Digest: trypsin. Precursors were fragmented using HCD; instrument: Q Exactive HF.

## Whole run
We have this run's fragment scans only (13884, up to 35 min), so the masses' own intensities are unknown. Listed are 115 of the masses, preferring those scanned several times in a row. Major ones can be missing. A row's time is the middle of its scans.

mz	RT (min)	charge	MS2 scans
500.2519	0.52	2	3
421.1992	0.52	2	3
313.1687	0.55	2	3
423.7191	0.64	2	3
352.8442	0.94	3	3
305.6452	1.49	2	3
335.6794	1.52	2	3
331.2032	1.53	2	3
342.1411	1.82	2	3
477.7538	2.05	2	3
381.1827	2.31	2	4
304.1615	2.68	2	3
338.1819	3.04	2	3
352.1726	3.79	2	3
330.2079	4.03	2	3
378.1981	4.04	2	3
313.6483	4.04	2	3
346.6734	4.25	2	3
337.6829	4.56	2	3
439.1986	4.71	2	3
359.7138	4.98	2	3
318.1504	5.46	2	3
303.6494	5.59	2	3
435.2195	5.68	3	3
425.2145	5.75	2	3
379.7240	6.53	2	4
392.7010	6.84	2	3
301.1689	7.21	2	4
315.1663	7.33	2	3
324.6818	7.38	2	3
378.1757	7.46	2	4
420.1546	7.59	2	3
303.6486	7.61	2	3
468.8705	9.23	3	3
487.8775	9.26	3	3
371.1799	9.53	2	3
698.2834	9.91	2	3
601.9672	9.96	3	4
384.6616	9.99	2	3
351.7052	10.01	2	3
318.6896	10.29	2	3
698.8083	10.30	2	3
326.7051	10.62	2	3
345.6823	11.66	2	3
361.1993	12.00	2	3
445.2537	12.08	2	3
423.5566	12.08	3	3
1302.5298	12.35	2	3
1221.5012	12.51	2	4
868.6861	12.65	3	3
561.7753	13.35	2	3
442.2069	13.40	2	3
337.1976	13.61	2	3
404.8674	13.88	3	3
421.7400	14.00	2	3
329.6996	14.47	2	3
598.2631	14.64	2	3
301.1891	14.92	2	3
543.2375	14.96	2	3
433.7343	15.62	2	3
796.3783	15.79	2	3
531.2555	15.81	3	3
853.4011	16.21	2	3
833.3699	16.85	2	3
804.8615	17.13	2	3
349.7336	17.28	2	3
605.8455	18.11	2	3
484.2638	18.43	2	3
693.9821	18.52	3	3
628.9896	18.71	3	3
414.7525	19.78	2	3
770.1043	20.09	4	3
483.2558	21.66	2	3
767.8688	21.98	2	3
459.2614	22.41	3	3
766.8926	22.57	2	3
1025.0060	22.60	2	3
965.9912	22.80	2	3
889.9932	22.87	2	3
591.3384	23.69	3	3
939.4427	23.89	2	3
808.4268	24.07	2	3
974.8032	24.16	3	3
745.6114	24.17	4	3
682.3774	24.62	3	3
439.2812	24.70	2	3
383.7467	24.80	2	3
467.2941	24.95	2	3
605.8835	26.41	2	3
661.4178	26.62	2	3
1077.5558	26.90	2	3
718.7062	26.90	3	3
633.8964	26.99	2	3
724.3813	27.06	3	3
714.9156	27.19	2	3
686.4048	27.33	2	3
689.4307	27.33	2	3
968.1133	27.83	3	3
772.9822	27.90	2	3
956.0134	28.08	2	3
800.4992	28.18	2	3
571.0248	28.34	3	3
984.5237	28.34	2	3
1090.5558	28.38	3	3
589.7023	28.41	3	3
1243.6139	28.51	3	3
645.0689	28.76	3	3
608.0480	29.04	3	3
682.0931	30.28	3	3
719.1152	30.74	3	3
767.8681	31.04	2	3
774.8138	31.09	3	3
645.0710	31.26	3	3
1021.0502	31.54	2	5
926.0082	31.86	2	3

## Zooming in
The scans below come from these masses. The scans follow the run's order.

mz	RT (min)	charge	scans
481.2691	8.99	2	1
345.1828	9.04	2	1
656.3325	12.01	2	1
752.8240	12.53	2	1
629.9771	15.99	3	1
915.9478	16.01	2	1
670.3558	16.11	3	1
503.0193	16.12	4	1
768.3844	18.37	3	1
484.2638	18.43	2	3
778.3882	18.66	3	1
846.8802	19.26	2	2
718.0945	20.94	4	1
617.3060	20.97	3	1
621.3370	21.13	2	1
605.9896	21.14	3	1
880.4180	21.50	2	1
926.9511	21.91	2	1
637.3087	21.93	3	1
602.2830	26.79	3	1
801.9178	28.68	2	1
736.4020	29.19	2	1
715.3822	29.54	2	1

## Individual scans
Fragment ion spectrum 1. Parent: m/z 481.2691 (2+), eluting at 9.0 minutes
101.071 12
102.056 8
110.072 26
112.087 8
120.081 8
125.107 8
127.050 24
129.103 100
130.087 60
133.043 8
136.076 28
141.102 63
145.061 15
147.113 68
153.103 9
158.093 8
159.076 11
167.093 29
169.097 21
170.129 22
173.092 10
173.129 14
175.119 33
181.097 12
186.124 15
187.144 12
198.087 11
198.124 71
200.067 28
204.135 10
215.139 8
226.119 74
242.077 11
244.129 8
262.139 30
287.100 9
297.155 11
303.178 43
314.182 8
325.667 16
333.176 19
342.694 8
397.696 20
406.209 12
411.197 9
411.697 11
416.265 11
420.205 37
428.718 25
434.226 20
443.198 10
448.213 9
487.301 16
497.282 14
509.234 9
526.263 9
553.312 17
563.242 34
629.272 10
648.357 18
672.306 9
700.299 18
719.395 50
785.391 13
Peptide: NKATLTADK
Estimated probability: 0.85
Ions assigned:
129.103 y1-H2O
130.087 y1-NH3
147.113 y1
226.119 b2-NH3
244.129 y2-H2O
262.139 y2
297.155 b3-NH3
314.182 b3
333.176 y3
434.226 y4
648.357 y6
719.395 y7

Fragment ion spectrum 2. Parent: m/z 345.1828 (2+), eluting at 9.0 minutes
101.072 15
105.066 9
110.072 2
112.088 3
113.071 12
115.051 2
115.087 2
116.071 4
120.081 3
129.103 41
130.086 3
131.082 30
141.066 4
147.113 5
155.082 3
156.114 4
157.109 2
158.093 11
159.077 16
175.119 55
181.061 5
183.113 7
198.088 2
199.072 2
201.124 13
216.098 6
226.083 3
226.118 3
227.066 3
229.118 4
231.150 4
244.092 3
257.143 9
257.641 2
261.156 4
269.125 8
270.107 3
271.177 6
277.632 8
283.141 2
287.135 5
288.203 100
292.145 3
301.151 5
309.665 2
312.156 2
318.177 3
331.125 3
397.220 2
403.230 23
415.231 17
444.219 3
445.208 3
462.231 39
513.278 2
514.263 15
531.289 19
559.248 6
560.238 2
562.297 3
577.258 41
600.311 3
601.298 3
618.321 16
Peptide: SAAGDLR
Estimated probability: 0.35
Not ruled out: TGQGQAK, probability 0.05
The evidence is split between these peptides.
Ions assigned, assuming the first:
112.088 Imm-R-NH3
131.082 a2
141.066 b2-H2O
157.109 y1-H2O
158.093 y1-NH3
159.077 b2
175.119 y1
201.124 int(DL-CO)
229.118 int(DL)
244.092 int(AGD)
257.143 y5-H2O^2
269.125 b4-H2O
271.177 y2-NH3
287.135 b4
288.203 y2
403.230 y3
513.278 y5-H2O
514.263 y5-NH3
531.289 y5

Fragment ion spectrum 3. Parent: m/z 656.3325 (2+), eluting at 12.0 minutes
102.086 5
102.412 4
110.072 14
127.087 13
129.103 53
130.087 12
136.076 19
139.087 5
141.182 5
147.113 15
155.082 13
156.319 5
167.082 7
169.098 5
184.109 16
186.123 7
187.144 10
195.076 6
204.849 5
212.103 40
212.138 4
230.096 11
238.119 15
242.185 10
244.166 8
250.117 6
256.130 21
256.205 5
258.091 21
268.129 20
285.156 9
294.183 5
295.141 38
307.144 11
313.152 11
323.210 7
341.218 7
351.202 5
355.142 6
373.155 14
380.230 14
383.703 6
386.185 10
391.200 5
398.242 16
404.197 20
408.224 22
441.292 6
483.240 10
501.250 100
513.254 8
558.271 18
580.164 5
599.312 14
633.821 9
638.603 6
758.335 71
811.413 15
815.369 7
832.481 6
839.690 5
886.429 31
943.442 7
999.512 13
Peptide: (+57.02)-GPTIKPC(+57.02)PPC(+57.02)K
Estimated probability: 0.85
Ions assigned:
129.103 y1-H2O
130.087 y1-NH3
147.113 y1
184.109 a2
212.103 b2
230.096 int(PC(+57.02)-CO)
242.185 int(IK)
258.091 int(PC(+57.02))
285.156 a3
295.141 b3-H2O
307.144 y2
313.152 b3
355.142 int(PC(+57.02)P)
386.185 y3-H2O
404.197 y3
408.224 b4-H2O
483.240 y4-H2O
501.250 y4
599.312 y10^2
758.335 y6
811.413 b7
886.429 y7
999.512 y8

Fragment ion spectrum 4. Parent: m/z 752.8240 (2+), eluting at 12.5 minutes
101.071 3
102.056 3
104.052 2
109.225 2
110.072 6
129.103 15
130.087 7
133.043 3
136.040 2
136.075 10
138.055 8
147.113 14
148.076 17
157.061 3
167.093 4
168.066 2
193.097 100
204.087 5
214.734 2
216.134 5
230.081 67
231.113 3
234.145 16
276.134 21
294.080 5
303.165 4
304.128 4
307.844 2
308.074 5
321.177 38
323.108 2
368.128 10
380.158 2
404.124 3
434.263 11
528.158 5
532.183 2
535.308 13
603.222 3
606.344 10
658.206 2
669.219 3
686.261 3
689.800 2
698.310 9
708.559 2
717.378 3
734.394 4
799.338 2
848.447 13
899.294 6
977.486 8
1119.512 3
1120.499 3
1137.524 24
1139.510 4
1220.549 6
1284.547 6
Peptide: (+57.02)-YM(+15.99)C(+57.02)ENQATISSK
Estimated probability: 0.85
Ions assigned:
101.071 Imm-Q
102.056 Imm-E
104.052 Imm-M
129.103 y1-H2O
130.087 y1-NH3
133.043 Imm-C(cam)
136.075 Imm-Y
147.113 y1
193.097 a1
216.134 y2-H2O
234.145 y2
303.165 y3-H2O
304.128 b2-CH4SO
308.074 int(M(+15.99)C(+57.02))
321.177 y3
368.128 b2
404.124 int(C(+57.02)EN)
434.263 y4
528.158 b3
532.183 int(C(+57.02)ENQ)
535.308 y5
606.344 y6
717.378 y7-NH3
848.447 y8
899.294 b6
977.486 y9
1119.512 y10-H2O
1120.499 y10-NH3
1137.524 y10
1220.549 y11-CH4SO
1284.547 y11

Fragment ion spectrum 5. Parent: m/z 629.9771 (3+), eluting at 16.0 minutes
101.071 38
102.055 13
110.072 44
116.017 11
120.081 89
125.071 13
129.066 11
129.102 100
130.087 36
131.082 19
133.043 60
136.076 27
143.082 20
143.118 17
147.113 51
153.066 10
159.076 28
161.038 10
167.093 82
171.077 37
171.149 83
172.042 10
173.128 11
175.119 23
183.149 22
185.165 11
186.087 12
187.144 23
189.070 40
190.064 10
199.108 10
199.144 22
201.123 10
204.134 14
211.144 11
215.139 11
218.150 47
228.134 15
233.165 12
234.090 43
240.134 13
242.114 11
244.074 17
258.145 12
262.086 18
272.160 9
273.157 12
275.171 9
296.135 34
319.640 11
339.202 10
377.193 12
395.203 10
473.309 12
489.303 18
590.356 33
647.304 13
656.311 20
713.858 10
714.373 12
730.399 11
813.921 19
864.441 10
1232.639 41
Peptide: C(+57.02)TVTH(+57.02)PESDTLTGTIAK
Estimated probability: 0.80
Ions assigned:
102.055 Imm-E
110.072 Imm-H
129.102 y1-H2O
130.087 y1-NH3
133.043 a1
147.113 y1
201.123 y2-NH3
218.150 y2
234.090 a2
244.074 b2-H2O
262.086 b2
272.160 int(LTG)
319.640 b5-H2O^2
377.193 int(VTH(+57.02)-H2O)
395.203 int(VTH(+57.02))
489.303 y5
590.356 y6
713.858 y13^2
813.921 y15^2
864.441 y16^2
1232.639 y12

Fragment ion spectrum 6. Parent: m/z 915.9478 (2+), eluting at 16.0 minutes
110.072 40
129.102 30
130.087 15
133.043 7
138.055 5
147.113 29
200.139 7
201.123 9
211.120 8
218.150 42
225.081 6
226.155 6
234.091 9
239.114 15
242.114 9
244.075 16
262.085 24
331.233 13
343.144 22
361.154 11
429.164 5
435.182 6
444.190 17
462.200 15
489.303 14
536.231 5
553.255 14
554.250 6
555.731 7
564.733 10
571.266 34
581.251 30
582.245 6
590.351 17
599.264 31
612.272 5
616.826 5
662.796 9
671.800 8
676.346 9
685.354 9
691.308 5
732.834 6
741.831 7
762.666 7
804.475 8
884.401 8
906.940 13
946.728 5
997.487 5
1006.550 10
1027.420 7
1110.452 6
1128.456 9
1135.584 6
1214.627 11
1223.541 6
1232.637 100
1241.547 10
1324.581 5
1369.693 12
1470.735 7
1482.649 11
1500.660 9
Peptide: C(+57.02)TVTHPESDTLTGTIAK
Estimated probability: 0.99
Ions assigned:
110.072 Imm-H
129.102 y1-H2O
130.087 y1-NH3
133.043 a1
147.113 y1
200.139 y2-H2O
201.123 y2-NH3
211.120 int(TH-CO)
218.150 y2
234.091 a2
239.114 int(TH)
244.075 b2-H2O
262.085 b2
331.233 y3
343.144 b3-H2O
361.154 b3
429.164 int(PESD)
444.190 b4-H2O
462.200 b4
489.303 y5
555.731 b10-H2O^2
564.733 b10^2
571.266 a5
581.251 b5-H2O
590.351 y6
599.264 b5
612.272 b11-H2O^2
616.826 y12^2
662.796 b12-H2O^2
671.800 b12^2
676.346 y13-H2O^2
685.354 y13^2
691.308 b13-H2O^2
741.831 b14-H2O^2
804.475 y8
906.940 prec-H2O^2
1006.550 y10
1027.420 b9
1110.452 b10-H2O
1128.456 b10
1135.584 y11
1214.627 y12-H2O
1223.541 b11-H2O
1232.637 y12
1241.547 b11
1324.581 b12-H2O
1369.693 y13
1470.735 y14
1482.649 b14-H2O
1500.660 b14

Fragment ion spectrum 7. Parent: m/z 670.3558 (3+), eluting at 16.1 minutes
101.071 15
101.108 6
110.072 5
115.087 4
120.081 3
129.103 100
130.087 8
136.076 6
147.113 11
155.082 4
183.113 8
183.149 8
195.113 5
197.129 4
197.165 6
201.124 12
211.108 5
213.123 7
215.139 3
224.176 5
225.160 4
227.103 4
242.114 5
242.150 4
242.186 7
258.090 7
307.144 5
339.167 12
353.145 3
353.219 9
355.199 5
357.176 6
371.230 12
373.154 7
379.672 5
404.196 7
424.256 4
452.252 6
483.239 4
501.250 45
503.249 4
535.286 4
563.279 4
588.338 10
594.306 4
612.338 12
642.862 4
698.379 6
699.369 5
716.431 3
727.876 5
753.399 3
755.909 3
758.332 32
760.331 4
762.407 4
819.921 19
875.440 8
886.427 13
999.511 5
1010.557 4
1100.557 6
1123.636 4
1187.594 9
Peptide: KLEPSGPISTIKPC(+57.02)PPC(+57.02)K
Estimated probability: 0.75
Ions assigned:
101.108 a1
129.103 y1-H2O
130.087 y1-NH3
147.113 y1
155.082 int(GP)
183.113 int(IS-H2O)
195.113 int(PP)
197.129 int(TI-H2O)
201.124 int(IS)
215.139 int(TI)
224.176 b2-H2O
225.160 b2-NH3
227.103 int(EP)
242.114 int(PSG)
242.186 b2
258.090 int(PC(+57.02))
307.144 y2
339.167 int(PSGP)
353.219 b3-H2O
355.199 b7^2
371.230 b3
379.672 y6^2
404.196 y3
452.252 int(PSGPI)
483.239 y4-H2O
501.250 y4
612.338 b6
699.369 y12^2
727.876 y13^2
758.332 y6
819.921 y15^2
875.440 y16-H2O^2
886.427 y7
999.511 y8
1010.557 b10
1100.557 y9
1123.636 b11
1187.594 y10

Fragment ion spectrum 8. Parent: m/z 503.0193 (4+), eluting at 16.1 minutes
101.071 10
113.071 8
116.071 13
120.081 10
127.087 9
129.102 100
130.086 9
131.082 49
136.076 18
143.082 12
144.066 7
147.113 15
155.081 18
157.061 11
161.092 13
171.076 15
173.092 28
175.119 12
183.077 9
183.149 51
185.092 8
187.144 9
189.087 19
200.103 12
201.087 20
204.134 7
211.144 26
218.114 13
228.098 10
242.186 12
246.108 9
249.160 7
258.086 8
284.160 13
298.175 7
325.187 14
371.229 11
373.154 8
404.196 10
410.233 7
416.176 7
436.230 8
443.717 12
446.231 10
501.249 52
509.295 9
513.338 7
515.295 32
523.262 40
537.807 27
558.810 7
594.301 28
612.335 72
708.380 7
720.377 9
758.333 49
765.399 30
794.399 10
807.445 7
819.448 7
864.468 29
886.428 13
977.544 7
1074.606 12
Peptide: KLEPSGPISTIKPC(+57.02)PPC(+57.02)K
Estimated probability: 0.75
Ions assigned:
129.102 y1-H2O
130.086 y1-NH3
147.113 y1
242.186 b2
298.175 int(PIS)
371.229 b3
404.196 y3
443.717 y7^2
501.249 y4
594.301 y10^2
612.335 b6
758.333 y6
886.428 y7

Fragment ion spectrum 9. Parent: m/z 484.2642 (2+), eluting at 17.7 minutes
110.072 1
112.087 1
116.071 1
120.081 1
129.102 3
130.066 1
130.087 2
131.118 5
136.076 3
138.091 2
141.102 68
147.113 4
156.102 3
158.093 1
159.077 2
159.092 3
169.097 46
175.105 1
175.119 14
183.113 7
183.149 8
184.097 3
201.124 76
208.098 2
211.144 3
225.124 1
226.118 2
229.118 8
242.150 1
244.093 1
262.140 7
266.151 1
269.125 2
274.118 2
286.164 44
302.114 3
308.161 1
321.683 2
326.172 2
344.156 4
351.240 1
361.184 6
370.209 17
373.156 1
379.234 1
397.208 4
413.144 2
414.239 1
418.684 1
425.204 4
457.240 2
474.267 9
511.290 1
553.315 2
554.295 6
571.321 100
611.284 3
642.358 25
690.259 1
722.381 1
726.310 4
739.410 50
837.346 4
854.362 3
Peptide: DLPAPIE(+57.02)R
Estimated probability: 0.90
Ions assigned:
112.087 Imm-R-NH3
141.102 int(PA-CO)
158.093 y1-NH3
169.097 int(PA)
175.119 y1
183.149 int(LP-CO)
201.124 a2
211.144 int(LP)
229.118 b2
266.151 int(PAP)
286.164 y4^2
308.161 b3-H2O
321.683 y5^2
326.172 b3
344.156 y2-NH3
361.184 y2
370.209 y6^2
379.234 int(LPAP)
397.208 b4
457.240 y3-NH3
474.267 y3
553.315 y4-H2O
554.295 y4-NH3
571.321 y4
642.358 y5
722.381 y6-NH3
739.410 y6

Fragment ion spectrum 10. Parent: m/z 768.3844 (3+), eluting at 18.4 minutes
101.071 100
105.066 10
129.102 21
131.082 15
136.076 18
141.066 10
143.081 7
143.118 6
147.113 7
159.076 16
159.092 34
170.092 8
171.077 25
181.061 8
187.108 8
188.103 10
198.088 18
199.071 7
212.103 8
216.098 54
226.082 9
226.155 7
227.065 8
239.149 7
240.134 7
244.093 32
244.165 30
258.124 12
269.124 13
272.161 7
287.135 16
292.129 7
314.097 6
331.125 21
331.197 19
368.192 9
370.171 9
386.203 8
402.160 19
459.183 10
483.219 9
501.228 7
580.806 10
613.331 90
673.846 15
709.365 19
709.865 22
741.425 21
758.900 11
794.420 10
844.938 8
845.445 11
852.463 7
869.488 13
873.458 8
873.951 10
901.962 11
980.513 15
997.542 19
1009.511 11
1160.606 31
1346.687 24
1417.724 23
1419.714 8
Peptide: unidentified

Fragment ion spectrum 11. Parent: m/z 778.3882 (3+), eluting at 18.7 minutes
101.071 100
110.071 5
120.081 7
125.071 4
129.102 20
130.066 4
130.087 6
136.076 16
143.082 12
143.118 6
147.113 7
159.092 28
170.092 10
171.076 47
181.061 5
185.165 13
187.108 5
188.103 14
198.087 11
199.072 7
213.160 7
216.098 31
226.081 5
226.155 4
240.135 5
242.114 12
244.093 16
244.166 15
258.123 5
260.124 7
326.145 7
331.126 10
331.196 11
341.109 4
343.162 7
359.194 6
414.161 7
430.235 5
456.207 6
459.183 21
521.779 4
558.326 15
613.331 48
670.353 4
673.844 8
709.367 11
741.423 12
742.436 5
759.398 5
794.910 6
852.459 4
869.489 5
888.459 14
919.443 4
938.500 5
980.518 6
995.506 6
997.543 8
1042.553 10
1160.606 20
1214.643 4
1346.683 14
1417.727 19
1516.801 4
Peptide: (+57.02)-ASQDVSTAVAWYQQKPGQSPK
Estimated probability: 0.70
Ions assigned:
101.071 a1
129.102 y1-H2O
130.087 y1-NH3
136.076 Imm-Y
147.113 y1
159.092 Imm-W
187.108 int(VS)
188.103 a2
198.087 b2-H2O
216.098 b2
226.155 y2-H2O
242.114 int(STA-H2O)
244.093 int(QD)
244.166 y2
258.123 int(AW)
260.124 int(STA)
326.145 b3-H2O
331.126 int(SQD)
331.196 y3
343.162 int(QDV)
359.194 int(VSTA)
459.183 b4
613.331 y6
673.844 y11^2
709.367 y12^2
741.423 y7
852.459 y8-NH3
869.489 y8
888.459 y16^2
980.518 y9-NH3
995.506 y18^2
997.543 y9
1160.606 y10
1346.683 y11
1417.727 y12
1516.801 y13

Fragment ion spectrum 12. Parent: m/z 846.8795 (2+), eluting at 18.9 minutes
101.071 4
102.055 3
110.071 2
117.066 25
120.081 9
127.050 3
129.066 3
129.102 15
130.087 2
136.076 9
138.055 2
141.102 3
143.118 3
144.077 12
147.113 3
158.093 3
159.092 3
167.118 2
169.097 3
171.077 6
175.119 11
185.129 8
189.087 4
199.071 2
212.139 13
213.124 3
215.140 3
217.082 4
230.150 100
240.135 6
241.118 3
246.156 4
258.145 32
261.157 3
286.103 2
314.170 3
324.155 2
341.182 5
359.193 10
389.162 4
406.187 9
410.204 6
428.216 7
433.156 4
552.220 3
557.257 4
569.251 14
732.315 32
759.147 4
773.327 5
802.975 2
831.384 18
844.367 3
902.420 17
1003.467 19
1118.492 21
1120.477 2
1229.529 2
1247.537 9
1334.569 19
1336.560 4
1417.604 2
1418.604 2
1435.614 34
Peptide: (+57.02)-SLTSEDTAVYYC(+57.02)AR
Estimated probability: 0.60
Ions assigned:
102.055 Imm-E
117.066 a1
136.076 Imm-Y
158.093 y1-NH3
171.077 int(TS-H2O)
175.119 y1
189.087 int(TS)
199.071 int(SE-H2O)
215.140 int(LT)
217.082 int(SE)
230.150 a2
240.135 b2-H2O
246.156 y2
258.145 b2
341.182 b3-H2O
359.193 b3
389.162 y3-NH3
406.187 y3
428.216 b4-H2O
433.156 int(TSED)
552.220 y4-NH3
557.257 b5-H2O
569.251 y4
732.315 y5
773.327 b7-H2O
831.384 y6
844.367 b8-H2O
902.420 y7
1003.467 y8
1118.492 y9
1229.529 y10-H2O
1247.537 y10
1334.569 y11
1417.604 y12-H2O
1418.604 y12-H2O+i
1435.614 y12

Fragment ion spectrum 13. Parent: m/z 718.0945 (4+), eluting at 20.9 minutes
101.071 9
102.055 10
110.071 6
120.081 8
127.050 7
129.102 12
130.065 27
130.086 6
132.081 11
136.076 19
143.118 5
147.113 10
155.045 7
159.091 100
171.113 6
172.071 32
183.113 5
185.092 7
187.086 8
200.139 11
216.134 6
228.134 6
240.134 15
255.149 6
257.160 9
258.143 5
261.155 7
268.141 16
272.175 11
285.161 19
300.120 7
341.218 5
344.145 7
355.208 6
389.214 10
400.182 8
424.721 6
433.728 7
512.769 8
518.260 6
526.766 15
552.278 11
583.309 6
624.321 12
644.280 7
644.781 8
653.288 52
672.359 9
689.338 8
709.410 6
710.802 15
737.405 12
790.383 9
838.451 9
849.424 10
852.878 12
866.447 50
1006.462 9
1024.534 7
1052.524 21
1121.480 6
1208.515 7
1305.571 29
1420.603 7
Peptide: QRPGQGLEWIGNIDPSDSETHYNQK
Estimated probability: 0.75
Ions assigned:
101.071 a1
102.055 Imm-E
110.071 Imm-H
129.102 y1-H2O
130.086 y1-NH3
136.076 Imm-Y
143.118 int(GL-CO)
147.113 y1
159.091 Imm-W
171.113 int(GL)
172.071 int(GN)
185.092 int(PS)
200.139 int(NI-CO)
228.134 int(NI)
257.160 y2-H2O
258.143 y2-NH3
268.141 b2-NH3
300.120 int(DPS)
389.214 y3
400.182 int(GNID)
424.721 b8-H2O^2
433.728 b8^2
526.766 b9^2
552.278 y4
583.309 b10^2
624.321 b6
644.280 y11-H2O^2
644.781 y11-NH3^2
653.288 y11^2
689.338 y5
709.410 a7
710.802 y12^2
737.405 b7
790.383 y6
838.451 a8
849.424 b8-NH3
852.878 y15^2
866.447 b8
1006.462 y8
1024.534 a9
1052.524 b9
1121.480 y9
1208.515 y10
1305.571 y11
1420.603 y12

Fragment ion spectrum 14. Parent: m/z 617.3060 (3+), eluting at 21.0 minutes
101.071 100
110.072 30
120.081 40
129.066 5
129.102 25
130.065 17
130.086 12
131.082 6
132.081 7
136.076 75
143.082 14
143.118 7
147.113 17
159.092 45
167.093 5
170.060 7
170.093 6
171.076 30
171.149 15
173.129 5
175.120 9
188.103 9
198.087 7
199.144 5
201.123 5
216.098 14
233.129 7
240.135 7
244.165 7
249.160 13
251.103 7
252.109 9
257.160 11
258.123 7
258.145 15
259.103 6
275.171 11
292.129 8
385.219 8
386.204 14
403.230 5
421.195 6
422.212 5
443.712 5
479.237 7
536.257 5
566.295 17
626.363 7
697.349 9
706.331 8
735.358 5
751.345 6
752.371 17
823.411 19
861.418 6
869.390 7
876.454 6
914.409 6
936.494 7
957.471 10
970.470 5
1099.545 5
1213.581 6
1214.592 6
Peptide: (+57.02)-ASGNIHNYLAWYQQK
Estimated probability: 0.85
Ions assigned:
101.071 a1
110.072 Imm-H
129.066 b1
129.102 y1-H2O
130.086 y1-NH3
136.076 Imm-Y
147.113 y1
159.092 Imm-W
188.103 a2
198.087 b2-H2O
216.098 b2
252.109 int(HN)
257.160 y2-H2O
258.123 int(AW)
258.145 y2-NH3
259.103 int(SGN)
275.171 y2
292.129 int(YQ)
385.219 y3-H2O
386.204 y3-NH3
403.230 y3
422.212 int(GNIH)
479.237 int(NIHN)
566.295 y4
751.345 b7
752.371 y5
823.411 y6
861.418 y14^2
914.409 b8
936.494 y7
1099.545 y8

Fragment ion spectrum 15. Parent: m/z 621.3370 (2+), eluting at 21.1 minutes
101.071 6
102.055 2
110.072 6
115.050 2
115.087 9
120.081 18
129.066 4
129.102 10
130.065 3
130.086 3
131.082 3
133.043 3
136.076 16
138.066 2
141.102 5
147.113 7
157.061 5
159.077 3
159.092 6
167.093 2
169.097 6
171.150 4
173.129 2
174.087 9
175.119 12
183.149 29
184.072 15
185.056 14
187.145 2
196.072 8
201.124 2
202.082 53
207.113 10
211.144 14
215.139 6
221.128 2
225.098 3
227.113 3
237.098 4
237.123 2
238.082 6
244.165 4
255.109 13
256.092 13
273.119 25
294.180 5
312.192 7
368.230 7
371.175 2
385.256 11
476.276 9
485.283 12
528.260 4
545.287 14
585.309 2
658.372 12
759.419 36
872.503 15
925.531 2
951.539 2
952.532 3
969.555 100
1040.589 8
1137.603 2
Peptide: NSAPLTLC(+57.02)PLR
Estimated probability: 0.99
Ions assigned:
131.082 int(SA-CO)
133.043 Imm-C(cam)
141.102 int(AP-CO)
159.077 int(SA)
169.097 int(AP)
174.087 a2
175.119 y1
183.149 int(PL-CO)
184.072 b2-H2O
185.056 b2-NH3
187.145 int(LT-CO)
202.082 b2
211.144 int(PL)
215.139 int(LT)
255.109 b3-H2O
256.092 b3-NH3
273.119 b3
294.180 int(PLT-H2O)
312.192 int(PLT)
368.230 y3-NH3
371.175 int(LC(+57.02)P)
385.256 y3
476.276 y8-H2O^2
485.283 y8^2
528.260 y4-NH3
545.287 y4
585.309 int(PLTLC(+57.02))
658.372 y5
759.419 y6
872.503 y7
951.539 y8-H2O
952.532 y8-NH3
969.555 y8
1040.589 y9

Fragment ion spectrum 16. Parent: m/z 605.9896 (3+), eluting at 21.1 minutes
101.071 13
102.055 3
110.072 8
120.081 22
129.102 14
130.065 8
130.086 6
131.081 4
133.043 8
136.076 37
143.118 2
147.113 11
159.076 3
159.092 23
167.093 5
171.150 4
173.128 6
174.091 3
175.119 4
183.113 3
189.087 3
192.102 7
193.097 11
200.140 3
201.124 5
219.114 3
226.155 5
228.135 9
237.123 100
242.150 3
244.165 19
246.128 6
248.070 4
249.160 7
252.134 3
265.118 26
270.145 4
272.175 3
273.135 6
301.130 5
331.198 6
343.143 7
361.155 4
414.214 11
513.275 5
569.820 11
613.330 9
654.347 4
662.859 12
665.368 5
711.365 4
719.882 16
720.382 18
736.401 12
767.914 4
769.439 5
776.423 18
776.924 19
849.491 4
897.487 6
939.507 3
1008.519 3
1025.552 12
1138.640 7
Peptide: TYLNWLQQRP(+15.99)GQAPK
Estimated probability: 0.45
Ions assigned:
101.071 Imm-Q
129.102 y1-H2O
130.086 y1-NH3
136.076 Imm-Y
147.113 y1
159.092 Imm-W
200.140 int(LN-CO)
226.155 y2-H2O
228.135 int(LN)
237.123 a2
242.150 int(LQ)
244.165 y2
265.118 b2
273.135 int(NW-CO)
301.130 int(NW)
414.214 int(LNW)
513.275 y9^2
569.820 y10^2
613.330 y6
654.347 y11-NH3^2
662.859 y11^2
711.365 y12-NH3^2
719.882 y12^2
720.382 y12^2+i
767.914 y13-NH3^2
776.423 y13^2
776.924 y13^2+i
897.487 y8
1008.519 y9-NH3
1025.552 y9
1138.640 y10

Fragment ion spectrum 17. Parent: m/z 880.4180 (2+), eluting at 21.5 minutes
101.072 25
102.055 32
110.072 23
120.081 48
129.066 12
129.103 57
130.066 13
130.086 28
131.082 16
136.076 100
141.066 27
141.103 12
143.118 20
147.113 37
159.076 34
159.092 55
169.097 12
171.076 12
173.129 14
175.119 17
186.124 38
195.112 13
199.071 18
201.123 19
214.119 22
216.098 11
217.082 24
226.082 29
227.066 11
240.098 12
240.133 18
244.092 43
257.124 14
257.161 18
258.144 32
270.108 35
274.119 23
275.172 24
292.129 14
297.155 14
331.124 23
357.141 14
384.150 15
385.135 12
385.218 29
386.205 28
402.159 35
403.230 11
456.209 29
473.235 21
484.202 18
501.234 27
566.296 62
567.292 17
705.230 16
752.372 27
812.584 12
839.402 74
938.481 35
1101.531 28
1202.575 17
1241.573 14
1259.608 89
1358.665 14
Peptide: ASENVGTYVSWYQQK
Estimated probability: 0.99
Ions assigned:
101.072 Imm-Q
102.055 Imm-E
129.103 y1-H2O
130.086 y1-NH3
131.082 a2
136.076 Imm-Y
141.066 b2-H2O
147.113 y1
159.076 b2
159.092 Imm-W
186.124 int(NV-CO)
199.071 int(SE-H2O)
214.119 int(NV)
216.098 int(EN-CO)
217.082 int(SE)
226.082 int(EN-H2O)
244.092 int(EN)
257.124 int(QQ)
257.161 y2-H2O
258.144 y2-NH3
270.108 b3-H2O
274.119 int(SW)
275.172 y2
292.129 int(YQ)
331.124 int(SEN)
384.150 b4-H2O
385.135 b4-NH3
385.218 y3-H2O
386.205 y3-NH3
402.159 b4
403.230 y3
473.235 a5
484.202 b5-NH3
501.234 b5
566.296 y4
752.372 y5
839.402 y6
938.481 y7
1101.531 y8
1202.575 y9
1241.573 y10-H2O
1259.608 y10
1358.665 y11

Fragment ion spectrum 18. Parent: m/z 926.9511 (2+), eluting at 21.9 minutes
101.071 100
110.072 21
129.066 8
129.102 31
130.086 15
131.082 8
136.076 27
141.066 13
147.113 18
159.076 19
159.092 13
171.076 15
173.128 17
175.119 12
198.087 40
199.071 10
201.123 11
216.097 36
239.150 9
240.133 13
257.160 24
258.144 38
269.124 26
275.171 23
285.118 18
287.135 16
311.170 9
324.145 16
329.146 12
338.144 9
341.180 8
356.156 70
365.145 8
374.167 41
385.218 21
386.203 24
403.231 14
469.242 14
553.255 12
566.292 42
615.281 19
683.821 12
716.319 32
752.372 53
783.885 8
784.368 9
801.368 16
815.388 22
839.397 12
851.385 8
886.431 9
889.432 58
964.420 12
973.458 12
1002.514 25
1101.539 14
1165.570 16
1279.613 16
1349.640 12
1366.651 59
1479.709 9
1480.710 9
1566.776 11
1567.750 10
Peptide: ASQSISNYLHWYQQK
Estimated probability: 0.99
Ions assigned:
101.071 Imm-Q
110.072 Imm-H
129.102 y1-H2O
130.086 y1-NH3
131.082 a2
136.076 Imm-Y
141.066 b2-H2O
147.113 y1
159.076 b2
159.092 Imm-W
173.128 int(SI-CO)
198.087 int(SQ-H2O)
201.123 int(SI)
216.097 int(SQ)
257.160 y2-H2O
258.144 y2-NH3
269.124 b3-H2O
275.171 y2
287.135 b3
324.145 int(HW)
356.156 b4-H2O
365.145 int(SNY)
374.167 b4
385.218 y3-H2O
386.203 y3-NH3
403.231 y3
469.242 b5-H2O
566.292 y4
683.821 y10^2
752.372 y5
783.885 y12^2
839.397 y13-NH3^2
851.385 b8
889.432 y6
1002.514 y7
1101.539 b10
1165.570 y8
1279.613 y9
1349.640 y10-NH3
1366.651 y10
1566.776 y12

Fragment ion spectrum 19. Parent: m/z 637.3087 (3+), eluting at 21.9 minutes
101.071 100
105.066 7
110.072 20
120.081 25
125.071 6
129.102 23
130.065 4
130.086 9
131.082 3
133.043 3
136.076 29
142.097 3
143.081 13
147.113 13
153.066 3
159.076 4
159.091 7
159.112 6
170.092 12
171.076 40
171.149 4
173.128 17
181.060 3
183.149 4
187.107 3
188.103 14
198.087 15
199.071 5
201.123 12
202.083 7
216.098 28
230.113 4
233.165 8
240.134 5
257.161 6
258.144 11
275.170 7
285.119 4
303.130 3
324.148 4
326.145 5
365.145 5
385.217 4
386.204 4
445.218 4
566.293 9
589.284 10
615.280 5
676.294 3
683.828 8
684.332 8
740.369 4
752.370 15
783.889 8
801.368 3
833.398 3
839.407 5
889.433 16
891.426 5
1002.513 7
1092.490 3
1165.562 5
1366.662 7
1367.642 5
Against scan 18, the neutral mass is about 57.02 Da heavier. Shared peaks include that scan's y4, y5, y6, y7, y8, y10, y10^2 and y12^2. Moved by the same mass: scan 18's b2 to 216.098.
Peptide: (+57.02)-ASQSISNYLHWYQQK
Estimated probability: 0.85
Ions assigned:
101.071 a1
110.072 Imm-H
129.102 y1-H2O
130.086 y1-NH3
136.076 Imm-Y
147.113 y1
159.091 Imm-W
173.128 int(SI-CO)
188.103 a2
198.087 b2-H2O
201.123 int(SI)
202.083 int(SN)
216.098 b2
257.161 y2-H2O
258.144 y2-NH3
275.170 y2
285.119 int(SQS-H2O)
303.130 int(SQS)
326.145 b3-H2O
365.145 int(SNY)
385.217 y3-H2O
386.204 y3-NH3
445.218 y6^2
566.293 y4
683.828 y10^2
684.332 y10^2+i
740.369 y11^2
752.370 y5
783.889 y12^2
839.407 y13-NH3^2
889.433 y6
891.426 y14^2
1002.513 y7
1165.562 y8
1366.662 y10

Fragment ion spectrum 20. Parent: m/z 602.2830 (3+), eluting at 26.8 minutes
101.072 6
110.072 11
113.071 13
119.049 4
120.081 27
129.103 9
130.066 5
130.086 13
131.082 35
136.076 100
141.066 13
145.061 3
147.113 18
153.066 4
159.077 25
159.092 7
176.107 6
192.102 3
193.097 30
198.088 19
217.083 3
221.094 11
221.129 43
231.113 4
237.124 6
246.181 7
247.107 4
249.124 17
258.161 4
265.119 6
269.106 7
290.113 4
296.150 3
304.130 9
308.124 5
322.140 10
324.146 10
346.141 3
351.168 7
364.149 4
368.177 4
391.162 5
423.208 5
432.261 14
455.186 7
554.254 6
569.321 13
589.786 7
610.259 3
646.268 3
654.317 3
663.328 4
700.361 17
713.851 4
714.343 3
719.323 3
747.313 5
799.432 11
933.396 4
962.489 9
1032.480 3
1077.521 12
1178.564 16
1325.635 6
Peptide: ASGYTFTS(+27.99)YVMHWVK
Estimated probability: 0.90
Ions assigned:
110.072 Imm-H
120.081 Imm-F
129.103 y1-H2O
130.086 y1-NH3
131.082 a2
136.076 Imm-Y
141.066 b2-H2O
145.061 int(SG)
147.113 y1
159.077 b2
159.092 Imm-W
193.097 int(GY-CO)
198.088 b3-H2O
217.083 int(TS(+27.99))
221.094 int(GY)
221.129 int(TF-CO)
231.113 int(TF-H2O)
237.124 int(YT-CO)
246.181 y2
247.107 int(YT-H2O)
249.124 int(TF)
265.119 int(YT)
269.106 int(MH)
290.113 int(SGY-H2O)
296.150 int(HW-CO)
304.130 int(GYT-H2O)
308.124 int(SGY)
322.140 int(GYT)
324.146 int(HW)
346.141 int(FTS(+27.99)-H2O)
364.149 int(FTS(+27.99))
368.177 int(VMH)
432.261 y3
455.186 int(MHW)
554.254 int(VMHW)
569.321 y4
589.786 y9^2
654.317 y10-H2O^2
663.328 y10^2
700.361 y5
713.851 y11^2
799.432 y6
962.489 y7
1077.521 y8
1178.564 y9
1325.635 y10

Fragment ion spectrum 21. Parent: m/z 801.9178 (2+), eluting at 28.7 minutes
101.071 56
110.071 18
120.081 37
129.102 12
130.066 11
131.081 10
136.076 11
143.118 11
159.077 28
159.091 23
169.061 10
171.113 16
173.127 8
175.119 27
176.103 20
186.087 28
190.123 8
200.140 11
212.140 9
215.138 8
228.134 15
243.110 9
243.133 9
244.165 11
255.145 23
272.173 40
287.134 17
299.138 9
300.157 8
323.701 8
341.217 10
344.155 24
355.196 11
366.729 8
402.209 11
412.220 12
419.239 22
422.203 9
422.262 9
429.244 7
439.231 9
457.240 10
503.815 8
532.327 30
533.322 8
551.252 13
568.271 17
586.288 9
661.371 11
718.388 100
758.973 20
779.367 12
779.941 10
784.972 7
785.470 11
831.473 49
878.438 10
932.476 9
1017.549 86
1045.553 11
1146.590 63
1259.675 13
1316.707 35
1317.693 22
Peptide: TGQGLEWIGEIFPR
Estimated probability: 0.99
Ions assigned:
101.071 Imm-Q
120.081 Imm-F
131.081 a2
143.118 int(GL-CO)
159.077 b2
159.091 Imm-W
171.113 int(GL)
175.119 y1
186.087 int(GQ)
215.138 int(LE-CO)
243.110 int(GQG)
243.133 int(LE)
255.145 y2-NH3
272.173 y2
287.134 b3
300.157 int(GLE)
344.155 b4
402.209 y3-NH3
419.239 y3
429.244 a5
439.231 b5-H2O
457.240 b5
532.327 y4
568.271 b6-H2O
586.288 b6
661.371 y5
718.388 y6
831.473 y7
1017.549 y8
1146.590 y9
1259.675 y10
1316.707 y11

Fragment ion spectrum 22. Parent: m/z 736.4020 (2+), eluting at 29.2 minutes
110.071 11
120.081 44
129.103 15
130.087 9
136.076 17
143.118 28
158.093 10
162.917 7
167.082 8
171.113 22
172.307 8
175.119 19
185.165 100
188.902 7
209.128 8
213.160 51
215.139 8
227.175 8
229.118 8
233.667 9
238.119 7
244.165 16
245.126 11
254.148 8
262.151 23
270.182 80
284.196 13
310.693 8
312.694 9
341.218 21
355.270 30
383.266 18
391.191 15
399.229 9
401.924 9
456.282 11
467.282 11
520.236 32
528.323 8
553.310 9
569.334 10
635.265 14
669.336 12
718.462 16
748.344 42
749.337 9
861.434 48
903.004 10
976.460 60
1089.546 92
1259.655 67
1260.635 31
Peptide: LVGILDILDEESR
Estimated probability: 0.99
Ions assigned:
143.118 int(GI-CO)
158.093 y1-NH3
171.113 int(GI)
175.119 y1
185.165 a2
213.160 b2
227.175 int(IL)
229.118 int(LD)
245.126 y2-NH3
262.151 y2
270.182 b3
284.196 int(GIL)
355.270 a4
383.266 b4
391.191 y3
520.236 y4
635.265 y5
748.344 y6
861.434 y7
976.460 y8
1089.546 y9
1259.655 y11

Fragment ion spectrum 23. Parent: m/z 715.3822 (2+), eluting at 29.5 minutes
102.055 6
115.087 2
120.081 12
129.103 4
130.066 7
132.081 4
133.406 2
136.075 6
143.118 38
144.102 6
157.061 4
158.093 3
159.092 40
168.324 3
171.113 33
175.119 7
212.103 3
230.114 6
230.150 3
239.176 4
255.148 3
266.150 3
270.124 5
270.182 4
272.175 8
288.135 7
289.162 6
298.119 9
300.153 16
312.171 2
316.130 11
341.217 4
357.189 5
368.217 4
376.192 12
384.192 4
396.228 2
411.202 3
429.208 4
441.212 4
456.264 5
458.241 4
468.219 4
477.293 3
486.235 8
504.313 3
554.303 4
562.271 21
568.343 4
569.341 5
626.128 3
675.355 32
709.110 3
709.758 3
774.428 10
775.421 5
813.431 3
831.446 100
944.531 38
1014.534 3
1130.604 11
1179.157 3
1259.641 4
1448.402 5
Peptide: GLEWLGVIWRGGS
Estimated probability: 0.99
Ions assigned:
102.055 Imm-E
143.118 a2
159.092 Imm-W
171.113 b2
270.182 int(LGV)
288.135 int(EW-CO)
298.119 int(EW-H2O)
300.153 b3
316.130 int(EW)
357.189 int(WLG)
376.192 y4
411.202 int(LEW-H2O)
429.208 int(LEW)
458.241 a4
468.219 b4-H2O
486.235 b4
562.271 y5
675.355 y6
774.428 y7
813.431 y8-H2O
831.446 y8
944.531 y9
1130.604 y10
1259.641 y11

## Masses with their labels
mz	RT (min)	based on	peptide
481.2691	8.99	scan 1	NKATLTADK
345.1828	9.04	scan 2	SAAGDLR (only a guess)
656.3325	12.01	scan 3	(+57.02)-GPTIKPC(+57.02)PPC(+57.02)K
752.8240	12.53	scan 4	(+57.02)-YM(+15.99)C(+57.02)ENQATISSK
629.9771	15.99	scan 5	C(+57.02)TVTH(+57.02)PESDTLTGTIAK (uncertain)
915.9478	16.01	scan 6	C(+57.02)TVTHPESDTLTGTIAK
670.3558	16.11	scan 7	KLEPSGPISTIKPC(+57.02)PPC(+57.02)K (uncertain)
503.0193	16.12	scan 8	KLEPSGPISTIKPC(+57.02)PPC(+57.02)K (uncertain)
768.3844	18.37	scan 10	unassigned
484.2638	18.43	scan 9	DLPAPIE(+57.02)R
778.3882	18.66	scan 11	(+57.02)-ASQDVSTAVAWYQQKPGQSPK (uncertain)
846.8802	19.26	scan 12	(+57.02)-SLTSEDTAVYYC(+57.02)AR (uncertain)
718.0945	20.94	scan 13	QRPGQGLEWIGNIDPSDSETHYNQK (uncertain)
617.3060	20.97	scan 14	(+57.02)-ASGNIHNYLAWYQQK
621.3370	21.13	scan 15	NSAPLTLC(+57.02)PLR
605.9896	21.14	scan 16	TYLNWLQQRP(+15.99)GQAPK (only a guess)
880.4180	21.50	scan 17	ASENVGTYVSWYQQK
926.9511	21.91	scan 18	ASQSISNYLHWYQQK
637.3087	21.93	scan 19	(+57.02)-ASQSISNYLHWYQQK
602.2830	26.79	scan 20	ASGYTFTS(+27.99)YVMHWVK
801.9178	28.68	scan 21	TGQGLEWIGEIFPR
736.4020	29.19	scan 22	LVGILDILDEESR
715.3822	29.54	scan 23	GLEWLGVIWRGGS